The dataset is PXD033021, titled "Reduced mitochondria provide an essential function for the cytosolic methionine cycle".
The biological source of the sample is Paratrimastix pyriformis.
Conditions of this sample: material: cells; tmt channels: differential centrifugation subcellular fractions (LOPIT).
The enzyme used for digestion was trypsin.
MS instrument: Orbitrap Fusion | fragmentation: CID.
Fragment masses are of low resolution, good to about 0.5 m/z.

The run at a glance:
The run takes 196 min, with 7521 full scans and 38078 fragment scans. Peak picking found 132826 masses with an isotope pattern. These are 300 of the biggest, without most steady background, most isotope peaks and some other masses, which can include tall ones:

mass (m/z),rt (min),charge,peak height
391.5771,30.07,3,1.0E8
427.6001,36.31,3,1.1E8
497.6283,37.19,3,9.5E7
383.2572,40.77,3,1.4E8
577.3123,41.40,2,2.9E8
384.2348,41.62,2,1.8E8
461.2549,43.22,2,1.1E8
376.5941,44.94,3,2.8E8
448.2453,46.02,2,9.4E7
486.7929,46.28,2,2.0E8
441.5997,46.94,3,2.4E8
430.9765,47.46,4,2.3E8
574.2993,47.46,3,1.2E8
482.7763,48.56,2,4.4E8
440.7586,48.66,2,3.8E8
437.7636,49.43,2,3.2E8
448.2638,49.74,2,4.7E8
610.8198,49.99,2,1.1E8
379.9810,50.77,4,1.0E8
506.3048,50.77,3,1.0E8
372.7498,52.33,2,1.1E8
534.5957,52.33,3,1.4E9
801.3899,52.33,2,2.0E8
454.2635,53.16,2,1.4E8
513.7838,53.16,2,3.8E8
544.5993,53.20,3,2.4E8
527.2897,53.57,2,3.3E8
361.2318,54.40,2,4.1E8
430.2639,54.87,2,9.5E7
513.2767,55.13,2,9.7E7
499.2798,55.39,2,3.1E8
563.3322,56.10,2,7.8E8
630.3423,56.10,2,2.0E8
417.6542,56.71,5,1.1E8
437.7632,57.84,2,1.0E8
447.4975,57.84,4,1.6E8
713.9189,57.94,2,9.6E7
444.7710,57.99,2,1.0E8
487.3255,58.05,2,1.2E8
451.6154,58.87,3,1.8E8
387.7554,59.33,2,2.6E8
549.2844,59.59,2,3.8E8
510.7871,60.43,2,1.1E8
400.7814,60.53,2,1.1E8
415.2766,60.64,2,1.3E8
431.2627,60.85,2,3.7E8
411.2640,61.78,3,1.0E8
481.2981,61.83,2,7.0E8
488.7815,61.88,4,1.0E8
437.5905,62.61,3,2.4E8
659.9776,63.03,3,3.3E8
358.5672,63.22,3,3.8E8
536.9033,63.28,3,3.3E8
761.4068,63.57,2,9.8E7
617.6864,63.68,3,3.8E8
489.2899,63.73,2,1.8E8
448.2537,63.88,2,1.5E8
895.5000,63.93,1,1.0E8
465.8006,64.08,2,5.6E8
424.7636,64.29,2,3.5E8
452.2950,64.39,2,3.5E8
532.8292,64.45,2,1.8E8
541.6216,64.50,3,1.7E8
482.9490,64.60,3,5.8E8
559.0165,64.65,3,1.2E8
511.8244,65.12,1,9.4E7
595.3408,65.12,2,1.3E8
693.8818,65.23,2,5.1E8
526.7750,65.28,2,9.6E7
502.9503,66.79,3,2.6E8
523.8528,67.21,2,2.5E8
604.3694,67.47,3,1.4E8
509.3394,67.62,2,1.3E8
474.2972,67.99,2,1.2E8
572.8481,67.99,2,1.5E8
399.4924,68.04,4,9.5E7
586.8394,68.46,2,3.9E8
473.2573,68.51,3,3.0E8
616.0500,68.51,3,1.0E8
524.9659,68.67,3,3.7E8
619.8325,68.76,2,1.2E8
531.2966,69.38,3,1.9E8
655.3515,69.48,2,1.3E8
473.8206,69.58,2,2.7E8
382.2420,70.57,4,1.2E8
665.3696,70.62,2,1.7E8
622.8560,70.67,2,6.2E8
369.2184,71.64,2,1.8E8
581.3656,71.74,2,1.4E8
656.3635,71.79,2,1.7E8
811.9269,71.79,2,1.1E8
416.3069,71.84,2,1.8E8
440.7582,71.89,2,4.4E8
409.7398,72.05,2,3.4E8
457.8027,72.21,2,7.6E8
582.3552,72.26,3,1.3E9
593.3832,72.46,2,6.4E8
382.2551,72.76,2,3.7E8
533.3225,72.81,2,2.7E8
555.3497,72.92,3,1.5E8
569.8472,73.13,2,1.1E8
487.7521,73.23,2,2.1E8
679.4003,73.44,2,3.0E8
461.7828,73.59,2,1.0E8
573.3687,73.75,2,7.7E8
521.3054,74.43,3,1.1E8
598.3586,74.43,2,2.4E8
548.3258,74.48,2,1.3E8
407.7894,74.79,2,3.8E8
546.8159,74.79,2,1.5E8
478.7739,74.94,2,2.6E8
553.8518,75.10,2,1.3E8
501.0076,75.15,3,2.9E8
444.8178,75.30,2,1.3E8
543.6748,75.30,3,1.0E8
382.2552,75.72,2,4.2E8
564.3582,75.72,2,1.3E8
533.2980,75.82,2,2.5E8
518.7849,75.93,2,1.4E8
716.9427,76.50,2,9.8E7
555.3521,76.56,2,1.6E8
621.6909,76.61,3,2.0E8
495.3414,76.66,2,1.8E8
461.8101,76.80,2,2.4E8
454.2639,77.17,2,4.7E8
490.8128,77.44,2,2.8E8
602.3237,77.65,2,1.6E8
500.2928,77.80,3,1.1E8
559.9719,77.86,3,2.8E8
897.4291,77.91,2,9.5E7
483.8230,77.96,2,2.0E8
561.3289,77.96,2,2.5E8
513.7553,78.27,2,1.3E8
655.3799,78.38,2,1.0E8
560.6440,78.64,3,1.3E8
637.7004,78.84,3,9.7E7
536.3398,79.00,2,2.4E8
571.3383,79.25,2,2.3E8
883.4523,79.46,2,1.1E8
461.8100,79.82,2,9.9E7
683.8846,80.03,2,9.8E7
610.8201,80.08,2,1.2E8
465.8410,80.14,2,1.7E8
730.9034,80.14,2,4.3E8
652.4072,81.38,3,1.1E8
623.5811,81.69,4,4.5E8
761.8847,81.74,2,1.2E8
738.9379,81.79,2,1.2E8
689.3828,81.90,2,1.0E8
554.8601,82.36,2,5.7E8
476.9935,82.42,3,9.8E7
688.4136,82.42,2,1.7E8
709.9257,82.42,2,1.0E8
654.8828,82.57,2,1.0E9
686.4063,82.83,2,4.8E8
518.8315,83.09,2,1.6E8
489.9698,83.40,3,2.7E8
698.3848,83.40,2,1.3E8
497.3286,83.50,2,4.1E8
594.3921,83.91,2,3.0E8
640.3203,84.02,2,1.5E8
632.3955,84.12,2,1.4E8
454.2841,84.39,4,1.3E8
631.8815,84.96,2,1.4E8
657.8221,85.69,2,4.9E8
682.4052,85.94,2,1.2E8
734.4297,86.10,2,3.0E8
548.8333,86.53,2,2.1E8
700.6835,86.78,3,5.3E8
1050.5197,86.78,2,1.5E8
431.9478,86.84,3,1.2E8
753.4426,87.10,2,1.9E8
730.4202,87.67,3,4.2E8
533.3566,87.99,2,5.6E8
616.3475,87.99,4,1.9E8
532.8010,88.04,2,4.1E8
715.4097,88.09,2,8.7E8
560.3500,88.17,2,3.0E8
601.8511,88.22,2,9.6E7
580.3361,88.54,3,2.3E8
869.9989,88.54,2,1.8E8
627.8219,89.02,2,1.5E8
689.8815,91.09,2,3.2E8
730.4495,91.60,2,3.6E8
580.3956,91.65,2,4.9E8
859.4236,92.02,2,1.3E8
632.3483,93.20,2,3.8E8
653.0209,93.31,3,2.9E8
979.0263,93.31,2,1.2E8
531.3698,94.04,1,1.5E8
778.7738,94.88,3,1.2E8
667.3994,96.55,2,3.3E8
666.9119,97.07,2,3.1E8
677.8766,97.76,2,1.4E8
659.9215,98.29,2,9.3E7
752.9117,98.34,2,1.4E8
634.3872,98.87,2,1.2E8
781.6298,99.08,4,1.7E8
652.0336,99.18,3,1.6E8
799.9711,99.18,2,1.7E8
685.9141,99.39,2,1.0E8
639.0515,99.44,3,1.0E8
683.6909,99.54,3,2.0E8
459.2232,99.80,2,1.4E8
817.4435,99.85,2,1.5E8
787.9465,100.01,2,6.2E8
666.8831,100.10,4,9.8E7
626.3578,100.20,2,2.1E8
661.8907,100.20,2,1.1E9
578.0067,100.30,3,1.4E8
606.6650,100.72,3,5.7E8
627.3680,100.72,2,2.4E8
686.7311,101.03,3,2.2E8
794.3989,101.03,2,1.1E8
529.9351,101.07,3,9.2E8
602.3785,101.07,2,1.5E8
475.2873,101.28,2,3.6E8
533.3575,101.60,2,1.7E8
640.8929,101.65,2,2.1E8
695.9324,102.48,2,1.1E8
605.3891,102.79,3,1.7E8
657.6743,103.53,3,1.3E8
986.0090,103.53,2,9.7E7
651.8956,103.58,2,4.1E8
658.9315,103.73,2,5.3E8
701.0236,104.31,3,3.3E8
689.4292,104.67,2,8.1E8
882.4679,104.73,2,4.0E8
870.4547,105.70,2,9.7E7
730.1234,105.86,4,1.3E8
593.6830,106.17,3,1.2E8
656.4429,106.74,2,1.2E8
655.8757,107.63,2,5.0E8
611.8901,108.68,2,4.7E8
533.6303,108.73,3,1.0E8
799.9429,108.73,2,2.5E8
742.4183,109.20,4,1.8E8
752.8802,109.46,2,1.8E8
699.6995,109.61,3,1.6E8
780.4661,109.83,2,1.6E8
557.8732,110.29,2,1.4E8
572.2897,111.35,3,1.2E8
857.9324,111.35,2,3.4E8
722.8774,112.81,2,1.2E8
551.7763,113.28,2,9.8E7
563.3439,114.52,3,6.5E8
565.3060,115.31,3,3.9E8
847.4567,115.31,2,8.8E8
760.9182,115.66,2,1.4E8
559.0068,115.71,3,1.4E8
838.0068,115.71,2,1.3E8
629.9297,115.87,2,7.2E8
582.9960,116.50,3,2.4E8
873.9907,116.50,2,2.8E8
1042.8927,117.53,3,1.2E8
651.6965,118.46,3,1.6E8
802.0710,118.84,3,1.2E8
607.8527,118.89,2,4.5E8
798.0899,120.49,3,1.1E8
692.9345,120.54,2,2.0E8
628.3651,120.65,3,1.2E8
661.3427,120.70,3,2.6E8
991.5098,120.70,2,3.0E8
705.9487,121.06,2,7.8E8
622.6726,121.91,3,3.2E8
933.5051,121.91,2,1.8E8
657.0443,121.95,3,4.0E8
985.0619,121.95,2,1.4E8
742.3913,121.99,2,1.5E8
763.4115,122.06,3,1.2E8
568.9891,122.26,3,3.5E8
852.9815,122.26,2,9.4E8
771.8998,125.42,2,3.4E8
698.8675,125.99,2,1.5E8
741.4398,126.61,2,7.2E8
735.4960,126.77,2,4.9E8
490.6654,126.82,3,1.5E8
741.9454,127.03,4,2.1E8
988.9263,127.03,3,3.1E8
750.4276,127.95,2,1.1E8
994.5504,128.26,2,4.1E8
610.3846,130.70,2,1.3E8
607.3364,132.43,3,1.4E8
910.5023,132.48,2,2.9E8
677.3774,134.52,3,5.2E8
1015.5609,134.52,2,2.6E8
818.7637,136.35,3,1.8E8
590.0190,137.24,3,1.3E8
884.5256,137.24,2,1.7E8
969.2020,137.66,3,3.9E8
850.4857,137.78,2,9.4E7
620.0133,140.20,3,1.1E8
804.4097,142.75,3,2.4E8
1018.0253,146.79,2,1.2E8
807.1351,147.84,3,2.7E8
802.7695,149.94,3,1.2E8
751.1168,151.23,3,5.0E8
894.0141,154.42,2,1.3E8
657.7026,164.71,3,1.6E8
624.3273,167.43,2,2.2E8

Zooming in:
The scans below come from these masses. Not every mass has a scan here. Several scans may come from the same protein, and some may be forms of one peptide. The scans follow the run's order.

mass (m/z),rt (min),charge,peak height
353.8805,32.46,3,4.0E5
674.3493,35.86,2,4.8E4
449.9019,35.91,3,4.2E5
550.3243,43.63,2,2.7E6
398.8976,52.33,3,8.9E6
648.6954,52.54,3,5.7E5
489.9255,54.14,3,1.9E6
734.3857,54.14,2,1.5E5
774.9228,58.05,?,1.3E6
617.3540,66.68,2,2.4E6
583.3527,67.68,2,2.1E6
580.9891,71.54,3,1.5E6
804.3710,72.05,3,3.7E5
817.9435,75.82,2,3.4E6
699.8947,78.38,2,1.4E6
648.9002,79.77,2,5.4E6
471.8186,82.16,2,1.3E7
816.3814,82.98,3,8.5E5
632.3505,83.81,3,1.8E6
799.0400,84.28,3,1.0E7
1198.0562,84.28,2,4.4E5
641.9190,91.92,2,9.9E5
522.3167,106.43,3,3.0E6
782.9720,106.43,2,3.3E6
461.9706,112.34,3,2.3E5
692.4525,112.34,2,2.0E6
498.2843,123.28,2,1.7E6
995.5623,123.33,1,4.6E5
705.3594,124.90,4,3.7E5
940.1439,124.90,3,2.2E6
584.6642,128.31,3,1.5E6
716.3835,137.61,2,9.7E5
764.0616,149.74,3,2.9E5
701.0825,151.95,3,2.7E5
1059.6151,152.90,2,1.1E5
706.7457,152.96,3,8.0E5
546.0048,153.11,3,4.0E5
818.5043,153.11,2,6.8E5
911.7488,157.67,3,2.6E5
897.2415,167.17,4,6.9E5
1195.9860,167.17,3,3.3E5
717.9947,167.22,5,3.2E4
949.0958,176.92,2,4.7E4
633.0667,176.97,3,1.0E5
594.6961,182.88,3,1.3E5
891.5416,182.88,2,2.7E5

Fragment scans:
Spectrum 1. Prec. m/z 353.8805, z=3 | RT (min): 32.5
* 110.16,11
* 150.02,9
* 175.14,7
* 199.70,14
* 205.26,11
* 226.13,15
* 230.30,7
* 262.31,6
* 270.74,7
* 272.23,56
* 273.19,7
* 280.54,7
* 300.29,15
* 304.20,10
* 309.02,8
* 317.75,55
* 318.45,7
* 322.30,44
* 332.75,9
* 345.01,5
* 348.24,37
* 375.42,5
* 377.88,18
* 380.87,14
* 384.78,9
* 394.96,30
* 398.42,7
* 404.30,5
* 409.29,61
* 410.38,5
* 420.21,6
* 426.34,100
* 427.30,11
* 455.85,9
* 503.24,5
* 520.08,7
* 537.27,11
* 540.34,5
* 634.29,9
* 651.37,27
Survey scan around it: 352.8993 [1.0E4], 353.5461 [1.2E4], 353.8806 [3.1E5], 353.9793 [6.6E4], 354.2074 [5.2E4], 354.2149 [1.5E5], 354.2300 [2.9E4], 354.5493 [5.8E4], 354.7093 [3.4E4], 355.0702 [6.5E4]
Hits:
1. (+229.16)-PVPQHPR (0.99)
Matched peaks: y1 at 175.14, y2 at 272.23, y3 at 409.29, y3²⁺ at 205.26, y4 at 537.27, y5 at 634.29, y5²⁺ at 317.75, b2 at 426.34, b4 at 651.37, b5²⁺ at 394.96, p-H2O³⁺ at 348.24, imm H at 110.16, y3 13C at 410.38, b2 13C at 427.30

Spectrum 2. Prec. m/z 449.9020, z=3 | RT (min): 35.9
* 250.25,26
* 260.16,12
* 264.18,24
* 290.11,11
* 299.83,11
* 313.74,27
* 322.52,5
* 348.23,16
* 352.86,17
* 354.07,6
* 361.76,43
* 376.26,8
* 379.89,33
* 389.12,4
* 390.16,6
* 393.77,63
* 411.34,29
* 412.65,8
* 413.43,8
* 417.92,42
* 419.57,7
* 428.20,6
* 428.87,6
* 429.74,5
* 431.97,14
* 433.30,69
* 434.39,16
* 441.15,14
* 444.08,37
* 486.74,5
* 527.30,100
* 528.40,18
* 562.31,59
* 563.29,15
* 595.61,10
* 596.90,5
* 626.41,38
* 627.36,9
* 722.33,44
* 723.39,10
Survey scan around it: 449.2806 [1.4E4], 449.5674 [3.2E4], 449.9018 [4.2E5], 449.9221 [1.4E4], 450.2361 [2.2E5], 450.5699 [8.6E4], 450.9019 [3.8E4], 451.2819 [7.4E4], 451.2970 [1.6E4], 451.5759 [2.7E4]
Hits:
1. (+229.16)-C(+57.02)HVC(+57.02)EGK(+229.16) (0.99)
Matched peaks: y1 at 376.26, y2 at 433.30, y3 at 562.31, y4 at 722.33, y4²⁺ at 361.76, y5²⁺ at 411.34, b1 at 390.16, b2 at 527.30, b2²⁺ at 264.18, b3 at 626.41, b3²⁺ at 313.74, b4²⁺ at 393.77, b6²⁺ at 486.74, y4-H2O²⁺ at 352.86, p-H2O³⁺ at 444.08, y2 13C at 434.39, b2 13C at 528.40, y3 13C at 563.29, b3 13C at 627.36, y4 13C at 723.39

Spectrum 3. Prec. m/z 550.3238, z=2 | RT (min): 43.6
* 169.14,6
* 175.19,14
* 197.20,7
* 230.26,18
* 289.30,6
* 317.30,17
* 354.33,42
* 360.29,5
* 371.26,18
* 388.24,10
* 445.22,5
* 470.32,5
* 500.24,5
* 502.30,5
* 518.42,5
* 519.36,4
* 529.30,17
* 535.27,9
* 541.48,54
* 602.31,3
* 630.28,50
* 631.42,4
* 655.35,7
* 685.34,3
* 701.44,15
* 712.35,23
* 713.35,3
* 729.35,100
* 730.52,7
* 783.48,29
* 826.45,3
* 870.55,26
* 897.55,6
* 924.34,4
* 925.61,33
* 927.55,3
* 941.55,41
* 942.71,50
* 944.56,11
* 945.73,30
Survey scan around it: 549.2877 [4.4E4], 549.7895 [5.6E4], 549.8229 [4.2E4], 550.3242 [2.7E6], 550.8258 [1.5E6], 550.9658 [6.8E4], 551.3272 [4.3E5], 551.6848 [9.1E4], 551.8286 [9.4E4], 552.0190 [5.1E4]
Hits:
1. (+229.16)-SAGGQVPVR (0.99)
Matched peaks: y1 at 175.19, y3 at 371.26, y4 at 470.32, y6 at 655.35, y8 at 783.48, b1 at 317.30, b2 at 388.24, b3 at 445.22, b4 at 502.30, b5 at 630.28, b6 at 729.35, b7 at 826.45, b8 at 925.61, a1 at 289.30, a2 at 360.29, a5 at 602.31, a6 at 701.44, a8 at 897.55, y7 or b6-NH3 at 712.35, p-H2O²⁺ at 541.48, b5 13C at 631.42, b6 13C at 730.52

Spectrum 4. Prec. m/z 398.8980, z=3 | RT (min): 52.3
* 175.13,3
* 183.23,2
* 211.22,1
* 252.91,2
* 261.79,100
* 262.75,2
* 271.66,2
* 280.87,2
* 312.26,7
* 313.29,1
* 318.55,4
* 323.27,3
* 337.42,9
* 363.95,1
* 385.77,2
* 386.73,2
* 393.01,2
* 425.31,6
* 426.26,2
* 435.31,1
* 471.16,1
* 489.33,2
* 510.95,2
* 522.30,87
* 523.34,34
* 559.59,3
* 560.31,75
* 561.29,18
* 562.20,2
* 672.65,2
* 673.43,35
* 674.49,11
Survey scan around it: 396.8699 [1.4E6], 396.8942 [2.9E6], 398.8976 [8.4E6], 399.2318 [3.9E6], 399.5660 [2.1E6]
Hits:
1. (+229.16)-DGSAIPLHR (0.99)
Matched peaks: y1 at 175.13, y2 at 312.26, y3 at 425.31, y4 at 522.30, y4²⁺ at 261.79, b3 at 489.33, b4 at 560.31, b5 at 673.43, b5²⁺ at 337.42, b6²⁺ at 385.77, b4-H2O²⁺ at 271.66, y3 13C at 426.26, y4 13C at 523.34, b4 13C at 561.29, b5 13C at 674.49

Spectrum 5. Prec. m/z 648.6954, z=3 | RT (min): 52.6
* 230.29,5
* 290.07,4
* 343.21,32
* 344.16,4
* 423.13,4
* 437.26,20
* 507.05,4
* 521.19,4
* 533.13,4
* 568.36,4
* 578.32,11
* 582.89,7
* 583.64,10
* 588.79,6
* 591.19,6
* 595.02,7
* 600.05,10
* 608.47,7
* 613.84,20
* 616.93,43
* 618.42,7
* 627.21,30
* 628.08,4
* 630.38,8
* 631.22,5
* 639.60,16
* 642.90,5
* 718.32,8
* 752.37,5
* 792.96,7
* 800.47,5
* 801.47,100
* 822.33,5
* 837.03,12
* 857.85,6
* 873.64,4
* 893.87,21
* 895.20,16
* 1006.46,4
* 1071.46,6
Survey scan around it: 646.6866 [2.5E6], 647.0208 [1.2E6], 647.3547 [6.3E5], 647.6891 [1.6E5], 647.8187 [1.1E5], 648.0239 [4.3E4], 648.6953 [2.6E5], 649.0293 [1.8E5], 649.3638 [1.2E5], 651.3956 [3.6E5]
Hits:
1. (+229.16)-ASQK(+229.16)PANAPYDAPR (0.99)
Matched peaks: y3 at 343.21, y6 at 718.32, y10 at 1071.46, y13²⁺ at 822.33, b4 at 873.64, b4²⁺ at 437.26, b7²⁺ at 578.32, b8²⁺ at 613.84, b11²⁺ at 801.47, b12²⁺ at 837.03, p-H2O³⁺ at 642.90

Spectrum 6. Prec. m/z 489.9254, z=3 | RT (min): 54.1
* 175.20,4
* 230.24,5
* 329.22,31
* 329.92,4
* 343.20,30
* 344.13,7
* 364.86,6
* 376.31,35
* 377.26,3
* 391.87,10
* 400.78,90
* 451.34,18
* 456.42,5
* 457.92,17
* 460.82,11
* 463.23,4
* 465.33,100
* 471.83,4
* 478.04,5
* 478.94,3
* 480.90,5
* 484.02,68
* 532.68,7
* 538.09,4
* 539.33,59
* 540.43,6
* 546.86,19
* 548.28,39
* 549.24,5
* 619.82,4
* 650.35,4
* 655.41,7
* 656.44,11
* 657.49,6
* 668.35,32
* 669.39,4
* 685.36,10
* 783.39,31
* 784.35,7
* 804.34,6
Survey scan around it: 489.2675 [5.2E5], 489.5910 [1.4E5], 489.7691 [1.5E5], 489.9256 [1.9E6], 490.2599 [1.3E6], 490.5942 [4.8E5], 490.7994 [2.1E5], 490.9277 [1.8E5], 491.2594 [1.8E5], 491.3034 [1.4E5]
Hits:
1. (+229.16)-NFGHDEYK(+229.16) (0.99)
Matched peaks: y1 at 376.31, y2 at 539.33, y3 at 668.35, y4 at 783.39, y5²⁺ at 460.82, b3 at 548.28, b4 at 685.36, b4²⁺ at 343.20, b5²⁺ at 400.78, b6²⁺ at 465.33, b7²⁺ at 546.86, y3-H2O at 650.35, b5-H2O²⁺ at 391.87, a2 at 463.23, p-H2O³⁺ at 484.02, y1 13C at 377.26, y2 13C at 540.43, b3 13C at 549.24, y3 13C at 669.39, y4 13C at 784.35

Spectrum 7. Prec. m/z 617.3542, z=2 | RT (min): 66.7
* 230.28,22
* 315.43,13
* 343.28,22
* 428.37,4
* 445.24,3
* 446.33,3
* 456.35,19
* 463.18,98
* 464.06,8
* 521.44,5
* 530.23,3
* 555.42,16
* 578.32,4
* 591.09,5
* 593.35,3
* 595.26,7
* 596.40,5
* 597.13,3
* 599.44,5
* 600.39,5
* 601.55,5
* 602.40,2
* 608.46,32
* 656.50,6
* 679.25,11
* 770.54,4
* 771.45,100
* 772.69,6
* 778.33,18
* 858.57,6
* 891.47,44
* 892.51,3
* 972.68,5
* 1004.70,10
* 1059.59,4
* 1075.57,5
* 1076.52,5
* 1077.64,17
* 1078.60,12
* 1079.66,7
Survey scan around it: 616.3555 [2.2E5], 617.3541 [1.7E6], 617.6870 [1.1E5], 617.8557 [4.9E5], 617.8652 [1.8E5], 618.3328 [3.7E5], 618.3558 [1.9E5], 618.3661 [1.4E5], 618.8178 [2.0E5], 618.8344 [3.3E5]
Hits:
1. (+229.16)-IIVTDSNSR (0.99)
Matched peaks: y4 at 463.18, y5 at 578.32, y6 at 679.25, y7 at 778.33, y8 at 891.47, b1 at 343.28, b2 at 456.35, b3 at 555.42, b4 at 656.50, b5 at 771.45, b6 at 858.57, b7 at 972.68, b8 at 1059.59, y4-H2O at 445.24, a1 at 315.43, a2 at 428.37, p-H2O²⁺ at 608.46, y4 13C at 464.06, y8 13C at 892.51

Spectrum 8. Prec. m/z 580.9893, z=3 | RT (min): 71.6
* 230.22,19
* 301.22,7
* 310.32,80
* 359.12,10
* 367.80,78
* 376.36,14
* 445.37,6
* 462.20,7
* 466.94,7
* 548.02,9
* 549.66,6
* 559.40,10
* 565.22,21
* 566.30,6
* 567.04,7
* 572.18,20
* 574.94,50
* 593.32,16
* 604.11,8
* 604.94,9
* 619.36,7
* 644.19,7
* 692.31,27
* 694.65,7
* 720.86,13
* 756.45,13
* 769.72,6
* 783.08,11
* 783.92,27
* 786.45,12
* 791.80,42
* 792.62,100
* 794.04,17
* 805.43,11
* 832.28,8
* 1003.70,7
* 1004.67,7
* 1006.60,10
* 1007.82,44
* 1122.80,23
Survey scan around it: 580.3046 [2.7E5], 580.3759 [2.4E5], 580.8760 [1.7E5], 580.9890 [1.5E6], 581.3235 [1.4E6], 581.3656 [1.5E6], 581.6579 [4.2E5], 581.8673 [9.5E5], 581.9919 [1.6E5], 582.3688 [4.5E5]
Hits:
1. (+229.16)-AYEVLSDDSK(+229.16)R (0.99)
Matched peaks: y3 at 619.36, y3²⁺ at 310.32, y4²⁺ at 367.80, y8²⁺ at 574.94, y10²⁺ at 720.86, b1 at 301.22, b3 at 593.32, b4 at 692.31, b5 at 805.43, b7 at 1007.82, b8 at 1122.80, b10²⁺ at 783.92, a3 at 565.22

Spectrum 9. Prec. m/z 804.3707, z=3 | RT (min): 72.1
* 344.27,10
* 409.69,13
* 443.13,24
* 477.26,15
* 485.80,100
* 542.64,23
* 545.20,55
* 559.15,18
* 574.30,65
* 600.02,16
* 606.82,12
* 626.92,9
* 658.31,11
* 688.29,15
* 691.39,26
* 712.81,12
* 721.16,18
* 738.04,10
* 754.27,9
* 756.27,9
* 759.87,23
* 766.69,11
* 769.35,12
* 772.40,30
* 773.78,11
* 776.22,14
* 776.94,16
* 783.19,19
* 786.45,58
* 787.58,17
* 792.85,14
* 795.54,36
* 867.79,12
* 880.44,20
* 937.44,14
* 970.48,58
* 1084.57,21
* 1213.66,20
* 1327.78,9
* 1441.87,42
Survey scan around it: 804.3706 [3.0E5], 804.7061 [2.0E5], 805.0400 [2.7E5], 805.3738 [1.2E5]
Hits:
1. (+229.16)-M(+15.99)QGGGGFGFEGGNPGQEQQQR (0.90)
Matched peaks: y4 at 559.15, y5 at 688.29, y8 at 970.48, y8²⁺ at 485.80, y11²⁺ at 600.02, y13²⁺ at 738.04, y14²⁺ at 766.69, b7 at 880.44, b8 at 937.44, b10 at 1213.66, b13 at 1441.87, b13²⁺ at 721.16, b3-NH3 at 545.20, b5-H2O at 658.31, b11-H2O²⁺ at 626.92, a2 at 477.26, y9 or b9 at 1084.57, y12 or b12 at 1327.78

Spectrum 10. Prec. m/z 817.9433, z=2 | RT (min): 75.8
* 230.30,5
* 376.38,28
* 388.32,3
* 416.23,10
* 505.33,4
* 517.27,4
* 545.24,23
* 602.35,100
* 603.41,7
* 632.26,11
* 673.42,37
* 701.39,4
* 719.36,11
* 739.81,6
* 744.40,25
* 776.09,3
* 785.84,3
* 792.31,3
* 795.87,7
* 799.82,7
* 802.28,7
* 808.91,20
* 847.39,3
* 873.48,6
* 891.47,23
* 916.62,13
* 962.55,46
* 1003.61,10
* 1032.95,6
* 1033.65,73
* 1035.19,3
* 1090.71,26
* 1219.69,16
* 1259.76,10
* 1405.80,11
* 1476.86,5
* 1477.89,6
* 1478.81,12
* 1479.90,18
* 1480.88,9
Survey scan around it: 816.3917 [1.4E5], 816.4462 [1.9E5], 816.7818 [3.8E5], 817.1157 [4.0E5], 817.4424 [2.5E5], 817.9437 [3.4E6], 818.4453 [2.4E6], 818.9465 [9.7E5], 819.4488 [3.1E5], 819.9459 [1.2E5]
Hits:
1. (+229.16)-WESSTAAAPEK(+229.16) (0.99)
Matched peaks: y1 at 376.38, y2 at 505.33, y3 at 602.35, y4 at 673.42, y5 at 744.40, y7 at 916.62, y8 at 1003.61, y9 at 1090.71, y10 at 1219.69, b1 at 416.23, b2 at 545.24, b3 at 632.26, b4 at 719.36, b6 at 891.47, b7 at 962.55, b8 at 1033.65, b10 at 1259.76, b4-H2O at 701.39, b5-H2O at 802.28, b6-H2O at 873.48, a1 at 388.32, a2 at 517.27, a5 at 792.31, p-H2O²⁺ at 808.91, y3 13C at 603.41

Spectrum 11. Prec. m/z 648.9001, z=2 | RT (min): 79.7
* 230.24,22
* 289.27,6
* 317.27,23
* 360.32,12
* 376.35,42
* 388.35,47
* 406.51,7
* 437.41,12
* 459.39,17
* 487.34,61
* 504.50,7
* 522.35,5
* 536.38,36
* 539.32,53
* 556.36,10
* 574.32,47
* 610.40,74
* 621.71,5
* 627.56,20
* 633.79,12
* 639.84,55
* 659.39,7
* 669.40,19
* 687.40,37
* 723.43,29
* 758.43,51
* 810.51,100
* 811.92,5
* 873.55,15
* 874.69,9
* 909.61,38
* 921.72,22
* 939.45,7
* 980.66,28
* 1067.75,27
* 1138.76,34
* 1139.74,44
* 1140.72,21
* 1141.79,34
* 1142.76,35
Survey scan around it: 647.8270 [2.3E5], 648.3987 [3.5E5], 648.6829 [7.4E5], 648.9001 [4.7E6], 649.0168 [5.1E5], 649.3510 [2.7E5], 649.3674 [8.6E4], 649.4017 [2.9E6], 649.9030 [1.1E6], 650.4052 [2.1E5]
Hits:
1. (+229.16)-SAVSIAYK(+229.16) (0.99)
Matched peaks: y1 at 376.35, y2 at 539.32, y3 at 610.40, y4 at 723.43, y5 at 810.51, y6 at 909.61, y7 at 980.66, b1 at 317.27, b2 at 388.35, b3 at 487.34, b4 at 574.32, b5 at 687.40, b6 at 758.43, b7 at 921.72, y2-NH3 at 522.35, b4-H2O at 556.36, b5-H2O at 669.40, a1 at 289.27, a2 at 360.32, a3 at 459.39, a5 at 659.39, p-H2O²⁺ at 639.84

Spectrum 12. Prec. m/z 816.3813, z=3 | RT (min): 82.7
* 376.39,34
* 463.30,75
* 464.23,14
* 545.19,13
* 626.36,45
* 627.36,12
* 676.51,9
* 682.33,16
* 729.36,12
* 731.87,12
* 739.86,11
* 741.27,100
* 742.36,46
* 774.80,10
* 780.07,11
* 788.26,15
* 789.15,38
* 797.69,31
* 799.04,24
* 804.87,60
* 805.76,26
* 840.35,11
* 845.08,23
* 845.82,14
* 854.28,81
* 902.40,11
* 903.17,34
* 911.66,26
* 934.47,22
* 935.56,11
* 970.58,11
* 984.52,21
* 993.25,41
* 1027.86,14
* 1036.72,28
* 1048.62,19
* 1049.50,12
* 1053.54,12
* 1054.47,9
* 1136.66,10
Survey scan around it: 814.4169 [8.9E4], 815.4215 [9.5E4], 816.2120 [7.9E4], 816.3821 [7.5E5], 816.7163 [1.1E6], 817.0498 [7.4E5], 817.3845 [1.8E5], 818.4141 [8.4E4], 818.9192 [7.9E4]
Hits:
1. (+229.16)-GLM(+15.99)EEENSNNDDIDYSK(+229.16) (0.99)
Matched peaks: y1 at 376.39, y2 at 463.30, y3 at 626.36, y4 at 741.27, b4 at 676.51, b6 at 934.47, b7 at 1048.62, b10²⁺ at 682.33, b11²⁺ at 739.86, b12²⁺ at 797.69, b14²⁺ at 911.66, b15²⁺ at 993.25, b16²⁺ at 1036.72, b13-H2O²⁺ at 845.08, b14-H2O²⁺ at 902.40, b13²⁺ or y5 at 854.28, y2 13C at 464.23, y3 13C at 627.36, y4 13C at 742.36, b6 13C at 935.56, b7 13C at 1049.50

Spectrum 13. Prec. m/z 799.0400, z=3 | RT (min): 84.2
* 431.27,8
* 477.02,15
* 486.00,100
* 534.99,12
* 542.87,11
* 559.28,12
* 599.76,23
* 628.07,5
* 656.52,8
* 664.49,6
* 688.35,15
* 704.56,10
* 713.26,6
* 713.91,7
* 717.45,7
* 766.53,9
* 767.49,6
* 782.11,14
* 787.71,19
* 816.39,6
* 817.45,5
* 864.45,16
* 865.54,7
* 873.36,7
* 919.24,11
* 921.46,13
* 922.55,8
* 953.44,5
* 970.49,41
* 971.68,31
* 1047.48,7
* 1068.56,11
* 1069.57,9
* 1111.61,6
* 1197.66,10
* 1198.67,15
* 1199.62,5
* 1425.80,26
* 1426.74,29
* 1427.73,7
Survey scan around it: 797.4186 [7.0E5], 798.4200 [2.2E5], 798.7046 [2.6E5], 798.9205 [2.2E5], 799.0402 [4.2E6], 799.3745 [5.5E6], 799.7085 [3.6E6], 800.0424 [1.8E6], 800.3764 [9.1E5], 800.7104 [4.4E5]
Compared with scan 9, this peptide measures about 15.99 Da lighter. The peaks in common include that scan's y4, y5, y8, y8²⁺ and y14²⁺. Shifted by that mass, divided by the ion's charge: that scan's b7 to 864.45, b8 to 921.46, b10 to 1197.66, b13 to 1425.80, b13²⁺ to 713.26.
Hits:
1. (+229.16)-MQGGGGFGFEGGNPGQEQQQR (0.99)
Matched peaks: y3 at 431.27, y4 at 559.28, y5 at 688.35, y6 at 816.39, y7 at 873.36, y8 at 970.49, y8²⁺ at 486.00, y9²⁺ at 542.87, y11 at 1198.67, y12²⁺ at 664.49, y14²⁺ at 766.53, b6 at 717.45, b7 at 864.45, b8 at 921.46, b9 at 1068.56, b9²⁺ at 534.99, b10 at 1197.66, b11²⁺ at 628.07, b12²⁺ at 656.52, b13 at 1425.80, b13²⁺ at 713.26, b17²⁺ at 919.24, y8-NH3 at 953.44, b13-H2O²⁺ at 704.56, y11²⁺ or b10²⁺ at 599.76, b7 13C at 865.54, b8 13C at 922.55, y8 13C at 971.68, b9 13C at 1069.57, y11 13C at 1199.62, b13 13C at 1426.74

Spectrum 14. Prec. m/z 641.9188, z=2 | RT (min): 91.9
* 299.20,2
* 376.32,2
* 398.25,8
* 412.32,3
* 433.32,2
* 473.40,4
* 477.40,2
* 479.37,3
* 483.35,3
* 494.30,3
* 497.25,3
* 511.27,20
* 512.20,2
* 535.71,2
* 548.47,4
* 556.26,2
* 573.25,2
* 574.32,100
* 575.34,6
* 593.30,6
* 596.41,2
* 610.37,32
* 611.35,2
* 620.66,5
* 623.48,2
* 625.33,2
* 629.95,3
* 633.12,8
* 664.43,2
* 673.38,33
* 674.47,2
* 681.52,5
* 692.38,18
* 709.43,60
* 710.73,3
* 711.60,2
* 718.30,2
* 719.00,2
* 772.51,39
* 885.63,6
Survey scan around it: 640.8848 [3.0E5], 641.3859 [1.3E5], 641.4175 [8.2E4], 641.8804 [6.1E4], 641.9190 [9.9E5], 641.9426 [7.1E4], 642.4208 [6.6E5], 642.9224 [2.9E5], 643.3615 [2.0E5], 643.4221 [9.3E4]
Hits:
1. LVNAIVVPTK(+229.16) (0.99)
Matched peaks: y3 at 574.32, y4 at 673.38, y5 at 772.51, y6 at 885.63, b4 at 398.25, b5 at 511.27, b6 at 610.37, b7 at 709.43, y3-H2O at 556.26, b5-NH3 at 494.30, b6-NH3 at 593.30, b7-NH3 at 692.38, a3 at 299.20, a5 at 483.35, a7 at 681.52, b5 13C at 512.20, y3 13C at 575.34, b6 13C at 611.35, y4 13C at 674.47

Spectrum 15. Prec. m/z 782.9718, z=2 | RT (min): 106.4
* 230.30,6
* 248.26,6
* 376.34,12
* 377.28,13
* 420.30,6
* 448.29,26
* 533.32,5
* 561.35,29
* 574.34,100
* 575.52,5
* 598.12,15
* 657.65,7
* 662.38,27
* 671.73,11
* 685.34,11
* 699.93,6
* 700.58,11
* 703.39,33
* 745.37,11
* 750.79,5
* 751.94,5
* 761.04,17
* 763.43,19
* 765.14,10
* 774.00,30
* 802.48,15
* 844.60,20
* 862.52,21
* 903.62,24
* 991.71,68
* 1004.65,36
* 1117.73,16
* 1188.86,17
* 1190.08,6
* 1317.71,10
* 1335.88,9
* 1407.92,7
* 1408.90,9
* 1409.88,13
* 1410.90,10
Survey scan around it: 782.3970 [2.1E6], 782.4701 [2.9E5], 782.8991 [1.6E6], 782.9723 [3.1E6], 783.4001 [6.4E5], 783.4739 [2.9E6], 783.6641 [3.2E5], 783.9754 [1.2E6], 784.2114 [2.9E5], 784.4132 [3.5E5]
Hits:
1. (+229.16)-FALTTVEPTK(+229.16) (0.99)
Matched peaks: y1 at 376.34, y3 at 574.34, y4 at 703.39, y5 at 802.48, y6 at 903.62, y7 at 1004.65, y8 at 1117.73, y9 at 1188.86, b1 at 377.28, b2 at 448.29, b3 at 561.35, b4 at 662.38, b5 at 763.43, b6 at 862.52, b7 at 991.71, y4-H2O at 685.34, b5-H2O at 745.37, b6-H2O at 844.60, a2 at 420.30, a3 at 533.32, p-H2O²⁺ at 774.00, y3 13C at 575.52

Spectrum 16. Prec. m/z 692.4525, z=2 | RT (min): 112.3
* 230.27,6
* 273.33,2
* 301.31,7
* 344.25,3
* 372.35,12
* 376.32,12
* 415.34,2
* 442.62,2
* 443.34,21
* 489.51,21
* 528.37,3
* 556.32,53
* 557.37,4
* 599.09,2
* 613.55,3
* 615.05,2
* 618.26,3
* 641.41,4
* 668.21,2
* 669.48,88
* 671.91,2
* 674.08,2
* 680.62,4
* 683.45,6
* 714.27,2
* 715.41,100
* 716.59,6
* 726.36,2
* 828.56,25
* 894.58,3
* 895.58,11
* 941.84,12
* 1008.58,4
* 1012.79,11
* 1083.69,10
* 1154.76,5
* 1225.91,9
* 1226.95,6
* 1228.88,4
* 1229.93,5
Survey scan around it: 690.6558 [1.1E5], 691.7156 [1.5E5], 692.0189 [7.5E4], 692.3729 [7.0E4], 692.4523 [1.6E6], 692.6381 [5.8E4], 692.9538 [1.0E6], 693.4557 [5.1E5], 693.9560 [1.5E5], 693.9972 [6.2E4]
Hits:
1. (+229.16)-AAALLPEIK(+229.16) (0.99)
Matched peaks: y1 at 376.32, y2 at 489.51, y3 at 618.26, y4 at 715.41, y5 at 828.56, y6 at 941.84, y7 at 1012.79, y8 at 1083.69, b1 at 301.31, b2 at 372.35, b3 at 443.34, b4 at 556.32, b5 at 669.48, b7 at 895.58, b8 at 1008.58, a1 at 273.33, a2 at 344.25, a3 at 415.34, a4 at 528.37, a5 at 641.41, p-H2O²⁺ at 683.45, b4 13C at 557.37, y4 13C at 716.59

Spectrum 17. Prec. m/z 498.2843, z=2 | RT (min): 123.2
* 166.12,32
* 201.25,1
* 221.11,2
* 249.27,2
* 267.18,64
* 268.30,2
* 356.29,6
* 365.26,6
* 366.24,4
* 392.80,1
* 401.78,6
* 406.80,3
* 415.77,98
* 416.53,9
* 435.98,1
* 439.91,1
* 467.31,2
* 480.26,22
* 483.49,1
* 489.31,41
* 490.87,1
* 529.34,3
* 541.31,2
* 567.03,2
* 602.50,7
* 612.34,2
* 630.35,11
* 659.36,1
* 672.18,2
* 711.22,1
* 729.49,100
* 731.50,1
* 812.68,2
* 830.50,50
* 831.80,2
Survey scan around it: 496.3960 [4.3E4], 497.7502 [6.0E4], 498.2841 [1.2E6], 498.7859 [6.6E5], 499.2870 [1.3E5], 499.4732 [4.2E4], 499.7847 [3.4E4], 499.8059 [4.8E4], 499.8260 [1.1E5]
Hits:
1. (+229.16)-GELTVTF (0.99)
Matched peaks: y1 at 166.12, y2 at 267.18, y3 at 366.24, b3 at 529.34, b4 at 630.35, b5 at 729.49, b6 at 830.50, y2-H2O at 249.27, b4-H2O at 612.34, a4 at 602.50, p-H2O²⁺ at 489.31

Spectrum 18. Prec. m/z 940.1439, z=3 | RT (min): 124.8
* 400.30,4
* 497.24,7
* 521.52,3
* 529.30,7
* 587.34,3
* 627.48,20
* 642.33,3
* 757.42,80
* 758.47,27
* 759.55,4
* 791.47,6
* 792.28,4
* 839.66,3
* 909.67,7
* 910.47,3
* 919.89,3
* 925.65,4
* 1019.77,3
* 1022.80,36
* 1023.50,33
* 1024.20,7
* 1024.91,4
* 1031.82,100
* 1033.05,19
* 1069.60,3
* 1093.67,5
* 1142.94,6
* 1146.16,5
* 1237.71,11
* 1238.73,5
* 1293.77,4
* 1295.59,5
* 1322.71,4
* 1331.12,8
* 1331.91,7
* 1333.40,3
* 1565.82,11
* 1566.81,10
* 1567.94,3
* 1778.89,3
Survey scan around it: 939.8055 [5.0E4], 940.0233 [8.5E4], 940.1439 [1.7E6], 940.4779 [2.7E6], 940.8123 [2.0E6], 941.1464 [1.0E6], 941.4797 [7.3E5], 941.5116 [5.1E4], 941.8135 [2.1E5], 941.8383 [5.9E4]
Hits:
1. (+229.16)-GLELDQRPDLTNPAC(+57.02)AGFVWSSR (0.99)
Matched peaks: y8 at 909.67, y9 at 1069.60, y11 at 1237.71, y14 at 1565.82, y18²⁺ at 1031.82, b2 at 400.30, b3 at 529.30, b4 at 642.33, b5 at 757.42, b7²⁺ at 521.52, b9²⁺ at 627.48, b12²⁺ at 791.47, b17²⁺ at 1019.77, b19²⁺ at 1142.94, b22²⁺ at 1322.71, y18-H2O²⁺ at 1022.80, b7-H2O at 1023.50, b5 13C at 758.47, y11 13C at 1238.73, y14 13C at 1566.81

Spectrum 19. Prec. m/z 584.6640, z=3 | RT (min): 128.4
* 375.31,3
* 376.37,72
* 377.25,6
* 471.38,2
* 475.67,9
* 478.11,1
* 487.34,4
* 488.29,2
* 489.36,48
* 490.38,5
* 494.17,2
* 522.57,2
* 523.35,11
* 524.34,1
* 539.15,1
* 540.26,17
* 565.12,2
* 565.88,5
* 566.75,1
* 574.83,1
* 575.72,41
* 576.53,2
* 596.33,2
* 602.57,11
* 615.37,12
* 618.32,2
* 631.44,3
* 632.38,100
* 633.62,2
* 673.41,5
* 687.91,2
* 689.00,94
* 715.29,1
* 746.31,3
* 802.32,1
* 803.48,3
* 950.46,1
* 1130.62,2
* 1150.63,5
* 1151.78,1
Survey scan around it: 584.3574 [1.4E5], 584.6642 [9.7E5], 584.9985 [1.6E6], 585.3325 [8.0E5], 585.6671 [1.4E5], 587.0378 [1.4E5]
Hits:
1. (+229.16)-DAAVC(+57.02)GFEAILK(+229.16) (0.99)
Matched peaks: y1 at 376.37, y2 at 489.36, y3 at 602.57, y4 at 673.41, b3 at 487.34, b5 at 746.31, b6 at 803.48, b8²⁺ at 540.26, b9 at 1150.63, b9²⁺ at 575.72, b10²⁺ at 632.38, b11²⁺ at 689.00, y2-H2O at 471.38, y6²⁺ or b7²⁺ at 475.67, y1 13C at 377.25, y2 13C at 490.38, b9 13C at 1151.78

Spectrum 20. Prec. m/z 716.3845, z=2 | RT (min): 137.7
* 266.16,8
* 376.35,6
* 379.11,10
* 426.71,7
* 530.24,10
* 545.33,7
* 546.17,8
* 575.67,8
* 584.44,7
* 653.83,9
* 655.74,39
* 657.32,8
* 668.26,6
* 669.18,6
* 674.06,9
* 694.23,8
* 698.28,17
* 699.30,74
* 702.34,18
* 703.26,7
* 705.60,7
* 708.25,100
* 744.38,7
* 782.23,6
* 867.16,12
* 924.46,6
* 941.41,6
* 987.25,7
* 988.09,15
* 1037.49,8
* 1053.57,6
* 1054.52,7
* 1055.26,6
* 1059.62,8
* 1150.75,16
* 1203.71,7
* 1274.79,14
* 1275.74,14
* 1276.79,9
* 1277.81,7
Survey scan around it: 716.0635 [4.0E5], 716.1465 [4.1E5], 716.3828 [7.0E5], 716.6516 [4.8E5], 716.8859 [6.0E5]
Hits:
1. (+229.16)-SGGGFFSALFGR (0.90)
Matched peaks: y3 at 379.11, y10²⁺ at 530.24, b6 at 782.23, b9 at 1053.57, y5-H2O at 545.33, y5-NH3 at 546.17, p-NH3²⁺ at 708.25

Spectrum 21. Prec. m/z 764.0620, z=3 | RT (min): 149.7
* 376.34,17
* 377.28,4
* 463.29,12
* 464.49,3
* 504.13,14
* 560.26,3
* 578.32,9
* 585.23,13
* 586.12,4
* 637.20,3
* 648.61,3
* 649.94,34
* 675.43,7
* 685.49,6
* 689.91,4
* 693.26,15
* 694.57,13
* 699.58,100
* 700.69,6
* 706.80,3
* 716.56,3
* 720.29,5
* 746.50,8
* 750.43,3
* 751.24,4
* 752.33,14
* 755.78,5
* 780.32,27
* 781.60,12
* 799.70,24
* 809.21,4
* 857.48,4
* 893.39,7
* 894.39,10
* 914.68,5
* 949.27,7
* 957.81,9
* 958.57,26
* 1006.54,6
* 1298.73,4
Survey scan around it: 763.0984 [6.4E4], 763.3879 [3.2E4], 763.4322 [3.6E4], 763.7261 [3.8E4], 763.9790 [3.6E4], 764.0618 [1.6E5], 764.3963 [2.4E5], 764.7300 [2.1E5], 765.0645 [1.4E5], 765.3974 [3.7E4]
Hits:
1. (+229.16)-FMEIANAYEVLSDDSK(+229.16) (0.99)
Matched peaks: y1 at 376.34, y2 at 463.29, y3 at 578.32, y4 at 693.26, y5 at 780.32, y6 at 893.39, b3 at 637.20, b4 at 750.43, b7 at 1006.54, b8²⁺ at 585.23, b9 at 1298.73, b9²⁺ at 649.94, b10²⁺ at 699.58, b12²⁺ at 799.70, b14²⁺ at 914.68, y3-H2O at 560.26, y4-H2O at 675.43, y15²⁺ or b15²⁺ at 957.81, y2 13C at 464.49

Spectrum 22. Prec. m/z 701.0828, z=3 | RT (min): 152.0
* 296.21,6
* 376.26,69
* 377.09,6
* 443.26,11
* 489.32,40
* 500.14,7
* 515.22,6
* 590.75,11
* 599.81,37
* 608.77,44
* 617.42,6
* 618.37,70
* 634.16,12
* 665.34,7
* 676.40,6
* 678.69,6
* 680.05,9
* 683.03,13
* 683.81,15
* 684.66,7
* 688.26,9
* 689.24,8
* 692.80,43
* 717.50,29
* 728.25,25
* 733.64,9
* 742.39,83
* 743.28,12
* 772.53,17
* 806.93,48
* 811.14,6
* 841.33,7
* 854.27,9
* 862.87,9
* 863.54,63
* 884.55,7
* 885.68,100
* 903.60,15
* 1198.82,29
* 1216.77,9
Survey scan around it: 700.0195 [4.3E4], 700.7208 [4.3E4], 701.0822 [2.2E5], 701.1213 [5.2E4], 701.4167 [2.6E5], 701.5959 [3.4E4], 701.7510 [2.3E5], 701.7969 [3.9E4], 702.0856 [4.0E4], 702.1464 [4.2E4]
Hits:
1. (+229.16)-ATIGSLLPSEWVEIK(+229.16) (0.99)
Matched peaks: y1 at 376.26, y2 at 489.32, y3 at 618.37, y4 at 717.50, y5 at 903.60, y8 at 1216.77, y8²⁺ at 608.77, y9²⁺ at 665.34, b3 at 515.22, b6 at 772.53, b7 at 885.68, b7²⁺ at 443.26, b10 at 1198.82, b10²⁺ at 599.81, b11²⁺ at 692.80, b12²⁺ at 742.39, b13²⁺ at 806.93, b14²⁺ at 863.54, b10-H2O²⁺ at 590.75, b11-H2O²⁺ at 683.81, b12-H2O²⁺ at 733.64, y1 13C at 377.09

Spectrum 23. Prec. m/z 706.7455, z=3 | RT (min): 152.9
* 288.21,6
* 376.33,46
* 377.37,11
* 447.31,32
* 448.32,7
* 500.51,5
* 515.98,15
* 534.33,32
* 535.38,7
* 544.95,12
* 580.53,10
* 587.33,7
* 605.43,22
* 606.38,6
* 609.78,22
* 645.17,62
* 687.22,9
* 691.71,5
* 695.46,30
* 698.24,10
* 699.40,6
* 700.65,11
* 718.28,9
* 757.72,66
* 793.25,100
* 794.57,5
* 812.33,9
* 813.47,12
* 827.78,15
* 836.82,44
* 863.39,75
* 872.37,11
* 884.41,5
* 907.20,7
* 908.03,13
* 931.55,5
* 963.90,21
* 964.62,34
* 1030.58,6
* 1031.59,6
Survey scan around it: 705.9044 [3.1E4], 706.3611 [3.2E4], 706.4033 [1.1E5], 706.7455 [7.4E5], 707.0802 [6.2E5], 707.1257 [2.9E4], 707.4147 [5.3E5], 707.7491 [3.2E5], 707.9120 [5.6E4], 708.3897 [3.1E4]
Hits:
1. (+229.16)-QITDPFVEQLLASAK(+229.16) (0.99)
Matched peaks: y1 at 376.33, y2 at 447.31, y3 at 534.33, y4 at 605.43, y8²⁺ at 544.95, b6 at 931.55, b7 at 1030.58, b7²⁺ at 515.98, b8²⁺ at 580.53, b11²⁺ at 757.72, b12²⁺ at 793.25, b13²⁺ at 836.82, y4-H2O at 587.33, y6-H2O at 813.47, y1 13C at 377.37, y2 13C at 448.32, y3 13C at 535.38, y4 13C at 606.38

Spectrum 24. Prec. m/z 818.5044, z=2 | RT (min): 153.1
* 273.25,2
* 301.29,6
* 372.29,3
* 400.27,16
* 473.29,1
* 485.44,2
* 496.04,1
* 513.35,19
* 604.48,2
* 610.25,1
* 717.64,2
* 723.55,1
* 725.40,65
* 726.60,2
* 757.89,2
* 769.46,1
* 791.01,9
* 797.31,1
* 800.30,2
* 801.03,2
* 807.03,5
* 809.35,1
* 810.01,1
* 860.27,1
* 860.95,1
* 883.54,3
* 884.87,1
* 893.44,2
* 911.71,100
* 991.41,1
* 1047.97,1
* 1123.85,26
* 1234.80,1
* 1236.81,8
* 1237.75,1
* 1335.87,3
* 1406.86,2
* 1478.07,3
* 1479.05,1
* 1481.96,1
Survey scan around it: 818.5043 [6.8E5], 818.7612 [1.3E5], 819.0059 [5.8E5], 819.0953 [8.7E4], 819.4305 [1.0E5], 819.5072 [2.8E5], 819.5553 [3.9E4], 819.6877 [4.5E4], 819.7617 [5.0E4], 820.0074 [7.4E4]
Hits:
1. (+229.16)-AVLPDPSVLLNLR (0.99)
Matched peaks: y8 at 911.71, y10 at 1123.85, y11 at 1236.81, y12 at 1335.87, b1 at 301.29, b2 at 400.27, b3 at 513.35, b5 at 725.40, b10 at 1234.80, a1 at 273.25, a2 at 372.29, a3 at 485.44, y11 13C at 1237.75

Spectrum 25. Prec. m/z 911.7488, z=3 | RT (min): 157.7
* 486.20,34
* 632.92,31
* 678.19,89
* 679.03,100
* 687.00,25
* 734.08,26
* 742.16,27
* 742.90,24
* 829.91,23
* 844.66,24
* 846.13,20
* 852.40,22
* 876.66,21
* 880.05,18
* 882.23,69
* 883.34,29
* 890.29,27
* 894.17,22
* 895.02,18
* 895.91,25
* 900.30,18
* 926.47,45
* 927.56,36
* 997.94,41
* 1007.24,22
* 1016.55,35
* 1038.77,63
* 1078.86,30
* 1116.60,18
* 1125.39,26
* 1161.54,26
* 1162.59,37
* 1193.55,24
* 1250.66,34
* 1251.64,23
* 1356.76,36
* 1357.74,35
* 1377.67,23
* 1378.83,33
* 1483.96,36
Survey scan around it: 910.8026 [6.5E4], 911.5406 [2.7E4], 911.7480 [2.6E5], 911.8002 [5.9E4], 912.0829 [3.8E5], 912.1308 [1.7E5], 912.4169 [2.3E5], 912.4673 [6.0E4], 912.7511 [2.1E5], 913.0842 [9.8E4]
Hits:
1. (+229.16)-SGGISC(+57.02)DTANYQPTYWGC(+57.02)PWLA (0.60)
Matched peaks: y4 at 486.20, y10 at 1250.66, y11 at 1378.83, b9 at 1078.86, b12 at 1483.96, b16-H2O²⁺ at 1007.24, y10 13C at 1251.64

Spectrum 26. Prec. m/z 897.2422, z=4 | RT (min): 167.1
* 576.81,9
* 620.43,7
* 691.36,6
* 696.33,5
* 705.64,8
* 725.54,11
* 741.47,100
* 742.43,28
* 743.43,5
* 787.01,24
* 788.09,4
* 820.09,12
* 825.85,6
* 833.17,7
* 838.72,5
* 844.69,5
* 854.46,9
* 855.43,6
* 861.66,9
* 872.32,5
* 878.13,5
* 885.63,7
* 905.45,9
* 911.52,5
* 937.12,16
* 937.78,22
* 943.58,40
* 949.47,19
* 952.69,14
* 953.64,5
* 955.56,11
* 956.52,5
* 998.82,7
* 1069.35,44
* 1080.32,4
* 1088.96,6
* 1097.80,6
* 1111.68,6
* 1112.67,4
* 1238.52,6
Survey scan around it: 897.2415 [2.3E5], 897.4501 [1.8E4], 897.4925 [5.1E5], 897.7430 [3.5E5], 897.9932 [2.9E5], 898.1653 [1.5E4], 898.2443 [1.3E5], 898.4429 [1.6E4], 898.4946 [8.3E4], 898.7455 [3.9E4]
Hits:
1. (+229.16)-IVIDPVSQASSTYMSLNTGPAIGVTIPTPSALR (0.90)
Matched peaks: y7 at 741.47, y8 at 854.46, y9 at 955.56, y11 at 1111.68, y15²⁺ at 725.54, y17²⁺ at 833.17, y20²⁺ at 998.82, y21²⁺ at 1080.32, b9²⁺ at 576.81, b14²⁺ at 861.66, b18²⁺ at 1069.35, b19²⁺ at 1097.80, b16-H2O²⁺ at 952.69, y7 13C at 742.43, y9 13C at 956.52, y11 13C at 1112.67

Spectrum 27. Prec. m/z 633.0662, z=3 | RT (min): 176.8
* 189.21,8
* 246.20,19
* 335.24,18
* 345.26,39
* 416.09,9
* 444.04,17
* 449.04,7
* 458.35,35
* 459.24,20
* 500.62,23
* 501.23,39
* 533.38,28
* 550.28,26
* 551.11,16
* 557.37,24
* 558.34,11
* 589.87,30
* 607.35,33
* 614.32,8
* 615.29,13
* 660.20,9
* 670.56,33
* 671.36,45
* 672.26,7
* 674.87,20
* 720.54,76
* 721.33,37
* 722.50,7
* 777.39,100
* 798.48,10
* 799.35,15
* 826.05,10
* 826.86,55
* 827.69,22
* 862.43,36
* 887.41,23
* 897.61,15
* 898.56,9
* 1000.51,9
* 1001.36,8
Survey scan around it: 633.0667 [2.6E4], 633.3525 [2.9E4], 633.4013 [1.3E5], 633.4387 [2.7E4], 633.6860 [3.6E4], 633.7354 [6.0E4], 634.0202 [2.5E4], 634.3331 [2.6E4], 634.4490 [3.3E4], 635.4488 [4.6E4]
Hits:
1. (+229.16)-VPYAIGGIVQLVLVAR (0.99)
Matched peaks: y2 at 246.20, y3 at 345.26, y4 at 458.35, y5 at 557.37, y6 at 670.56, y7 at 798.48, y8 at 897.61, b7 at 887.41, b8 at 1000.51, b8²⁺ at 501.23, b9²⁺ at 550.28, b10²⁺ at 614.32, b11²⁺ at 671.36, b12²⁺ at 720.54, b13²⁺ at 777.39, b14²⁺ at 826.86, b15²⁺ at 862.43, y5 13C at 558.34, y8 13C at 898.56

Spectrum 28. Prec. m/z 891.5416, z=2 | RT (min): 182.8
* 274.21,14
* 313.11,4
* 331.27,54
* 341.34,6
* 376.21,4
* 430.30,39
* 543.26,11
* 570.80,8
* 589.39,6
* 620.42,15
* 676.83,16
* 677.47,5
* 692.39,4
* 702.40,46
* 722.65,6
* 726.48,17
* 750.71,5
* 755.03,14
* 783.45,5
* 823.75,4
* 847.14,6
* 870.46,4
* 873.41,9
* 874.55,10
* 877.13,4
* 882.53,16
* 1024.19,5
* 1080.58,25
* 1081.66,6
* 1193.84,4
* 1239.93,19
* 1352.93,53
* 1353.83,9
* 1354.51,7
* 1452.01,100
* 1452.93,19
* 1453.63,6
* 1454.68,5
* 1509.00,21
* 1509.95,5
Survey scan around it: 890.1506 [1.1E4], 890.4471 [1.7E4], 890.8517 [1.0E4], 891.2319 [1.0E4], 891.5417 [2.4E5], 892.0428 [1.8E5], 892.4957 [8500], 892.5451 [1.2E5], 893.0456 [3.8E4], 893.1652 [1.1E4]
Hits:
1. (+229.16)-LVFIPINNVIVGPSA (0.99)
Matched peaks: y3 at 274.21, y4 at 331.27, y5 at 430.30, y6 at 543.26, y9 at 870.46, y11 at 1080.58, y12 at 1193.84, b3 at 589.39, b4 at 702.40, b9 at 1239.93, b10 at 1352.93, b11 at 1452.01, b12 at 1509.00, y4-H2O at 313.11, p-H2O²⁺ at 882.53, y11 13C at 1081.66, b10 13C at 1353.83, b11 13C at 1452.93, b12 13C at 1509.95

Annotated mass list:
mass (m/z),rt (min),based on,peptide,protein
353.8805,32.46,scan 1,(+229.16)-PVPQHPR,DnaJ subfamily B member 14 (A0ABQ8UPD2)
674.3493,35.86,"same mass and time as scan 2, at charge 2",(+229.16)-C(+57.02)HVC(+57.02)EGK(+229.16),DnaJ shv (A0ABQ8UJH6)
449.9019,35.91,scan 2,(+229.16)-C(+57.02)HVC(+57.02)EGK(+229.16),DnaJ shv (A0ABQ8UJH6)
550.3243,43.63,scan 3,(+229.16)-SAGGQVPVR,DnaJ subfamily B member 14 (A0ABQ8UPD2)
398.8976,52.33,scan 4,(+229.16)-DGSAIPLHR,Mast cell surface antigen-1 (A0ABQ8UVW8)
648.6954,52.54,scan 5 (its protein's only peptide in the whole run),(+229.16)-ASQK(+229.16)PANAPYDAPR,NodB homology domain-containing protein (A0ABQ8UQT8) (rests on one peptide)
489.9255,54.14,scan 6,(+229.16)-NFGHDEYK(+229.16),Protein kinase domain-containing protein (A0ABQ8UPN3)
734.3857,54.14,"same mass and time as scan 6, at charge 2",(+229.16)-NFGHDEYK(+229.16),Protein kinase domain-containing protein (A0ABQ8UPN3)
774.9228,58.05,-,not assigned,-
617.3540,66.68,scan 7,(+229.16)-IIVTDSNSR,Protein kinase domain-containing protein (A0ABQ8UPN3)
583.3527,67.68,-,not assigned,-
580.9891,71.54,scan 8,(+229.16)-AYEVLSDDSK(+229.16)R,DnaJ shv (A0ABQ8UJH6)
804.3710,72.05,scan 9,(+229.16)-M(+15.99)QGGGGFGFEGGNPGQEQQQR,DnaJ shv (A0ABQ8UJH6)
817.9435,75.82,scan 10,(+229.16)-WESSTAAAPEK(+229.16),Mast cell surface antigen-1 (A0ABQ8UVW8)
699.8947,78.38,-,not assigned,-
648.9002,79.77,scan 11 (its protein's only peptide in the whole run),(+229.16)-SAVSIAYK(+229.16),Synaptobrevin YKT6 (A0ABQ8UPQ5) (rests on one peptide)
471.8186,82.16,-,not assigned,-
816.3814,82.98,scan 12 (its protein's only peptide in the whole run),(+229.16)-GLM(+15.99)EEENSNNDDIDYSK(+229.16),Protein YIPF (A0ABQ8UHK8) (rests on one peptide)
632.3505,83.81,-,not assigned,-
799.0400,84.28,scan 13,(+229.16)-MQGGGGFGFEGGNPGQEQQQR,DnaJ shv (A0ABQ8UJH6)
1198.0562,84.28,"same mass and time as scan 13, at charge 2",(+229.16)-MQGGGGFGFEGGNPGQEQQQR,DnaJ shv (A0ABQ8UJH6)
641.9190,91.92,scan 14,LVNAIVVPTK(+229.16),Uncharacterized protein (A0ABQ8UZS9)
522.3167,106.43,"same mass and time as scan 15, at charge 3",(+229.16)-FALTTVEPTK(+229.16),Mast cell surface antigen-1 (A0ABQ8UVW8)
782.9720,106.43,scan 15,(+229.16)-FALTTVEPTK(+229.16),Mast cell surface antigen-1 (A0ABQ8UVW8)
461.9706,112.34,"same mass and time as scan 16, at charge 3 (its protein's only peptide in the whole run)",(+229.16)-AAALLPEIK(+229.16),Oligosaccharyltransferase complex subunit delta (Ribophorin II) (A0ABQ8UCX4) (rests on one peptide)
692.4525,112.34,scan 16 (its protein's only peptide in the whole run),(+229.16)-AAALLPEIK(+229.16),Oligosaccharyltransferase complex subunit delta (Ribophorin II) (A0ABQ8UCX4) (rests on one peptide)
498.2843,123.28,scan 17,(+229.16)-GELTVTF,DnaJ shv (A0ABQ8UJH6)
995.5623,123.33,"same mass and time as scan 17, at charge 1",(+229.16)-GELTVTF,DnaJ shv (A0ABQ8UJH6)
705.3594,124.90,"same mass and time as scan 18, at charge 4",(+229.16)-GLELDQRPDLTNPAC(+57.02)AGFVWSSR,a variant or close relative of Uncharacterized protein (A0ABQ8UFD2)
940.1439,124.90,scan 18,(+229.16)-GLELDQRPDLTNPAC(+57.02)AGFVWSSR,a variant or close relative of Uncharacterized protein (A0ABQ8UFD2)
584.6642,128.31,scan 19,(+229.16)-DAAVC(+57.02)GFEAILK(+229.16),Mast cell surface antigen-1 (A0ABQ8UVW8)
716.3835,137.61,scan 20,(+229.16)-SGGGFFSALFGR,Mast cell surface antigen-1 (A0ABQ8UVW8)
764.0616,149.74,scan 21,(+229.16)-FMEIANAYEVLSDDSK(+229.16),DnaJ shv (A0ABQ8UJH6)
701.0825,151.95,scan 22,(+229.16)-ATIGSLLPSEWVEIK(+229.16),Mast cell surface antigen-1 (A0ABQ8UVW8)
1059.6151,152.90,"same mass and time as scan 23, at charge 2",(+229.16)-QITDPFVEQLLASAK(+229.16),Protein kinase domain-containing protein (A0ABQ8UPN3)
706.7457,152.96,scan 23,(+229.16)-QITDPFVEQLLASAK(+229.16),Protein kinase domain-containing protein (A0ABQ8UPN3)
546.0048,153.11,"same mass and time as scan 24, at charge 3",(+229.16)-AVLPDPSVLLNLR,Uncharacterized protein (A0ABQ8UFD2)
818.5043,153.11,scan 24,(+229.16)-AVLPDPSVLLNLR,Uncharacterized protein (A0ABQ8UFD2)
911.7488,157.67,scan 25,(+229.16)-SGGISC(+57.02)DTANYQPTYWGC(+57.02)PWLA (uncertain),"Uncharacterized protein (A0ABQ8UFD2), if the peptide is right"
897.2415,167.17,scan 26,(+229.16)-IVIDPVSQASSTYMSLNTGPAIGVTIPTPSALR,Uncharacterized protein (A0ABQ8UFD2)
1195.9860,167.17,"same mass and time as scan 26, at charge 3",(+229.16)-IVIDPVSQASSTYMSLNTGPAIGVTIPTPSALR,Uncharacterized protein (A0ABQ8UFD2)
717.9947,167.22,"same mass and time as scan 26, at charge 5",(+229.16)-IVIDPVSQASSTYMSLNTGPAIGVTIPTPSALR,Uncharacterized protein (A0ABQ8UFD2)
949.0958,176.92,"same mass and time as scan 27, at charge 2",(+229.16)-VPYAIGGIVQLVLVAR,Uncharacterized protein (A0ABQ8UFD2)
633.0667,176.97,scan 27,(+229.16)-VPYAIGGIVQLVLVAR,Uncharacterized protein (A0ABQ8UFD2)
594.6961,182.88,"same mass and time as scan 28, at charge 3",(+229.16)-LVFIPINNVIVGPSA,Uncharacterized protein (A0ABQ8UZS9)
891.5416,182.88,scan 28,(+229.16)-LVFIPINNVIVGPSA,Uncharacterized protein (A0ABQ8UZS9)

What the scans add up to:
- Scans 1 and 3: 2 peptides of DnaJ subfamily B member 14 (PAPYR_2472, A0ABQ8UPD2). These scans cover residues 123-129 and 172-180 of its 333 residues.
- Scans 2, 8, 9, 13, 17 and 21: 5 peptides of DnaJ shv (PAPYR_5254, A0ABQ8UJH6). These scans cover residues 59-75, 109-129, 196-202 and 319-325 of its 349 residues.
- Scans 4, 10, 15, 19, 20 and 22: 6 peptides of Mast cell surface antigen-1 (PAPYR_2747, A0ABQ8UVW8). These scans cover residues 13-21, 60-71, 112-126, 199-208, 577-587 and 723-734 of its 966 residues.
- Scans 6, 7 and 23: 3 peptides of Protein kinase domain-containing protein (PAPYR_4837, A0ABQ8UPN3). These scans cover residues 76-83, 222-230 and 325-339 of its 619 residues.
- Scans 14 and 28: 2 peptides of Uncharacterized protein (PAPYR_78, A0ABQ8UZS9). These scans cover residues 4-13 and 57-71 of its 71 residues.
- Scans 18, 24, 26 and 27: 4 peptides of Uncharacterized protein (PAPYR_8355, A0ABQ8UFD2) or of its close relatives. Scan 25 may belong here too.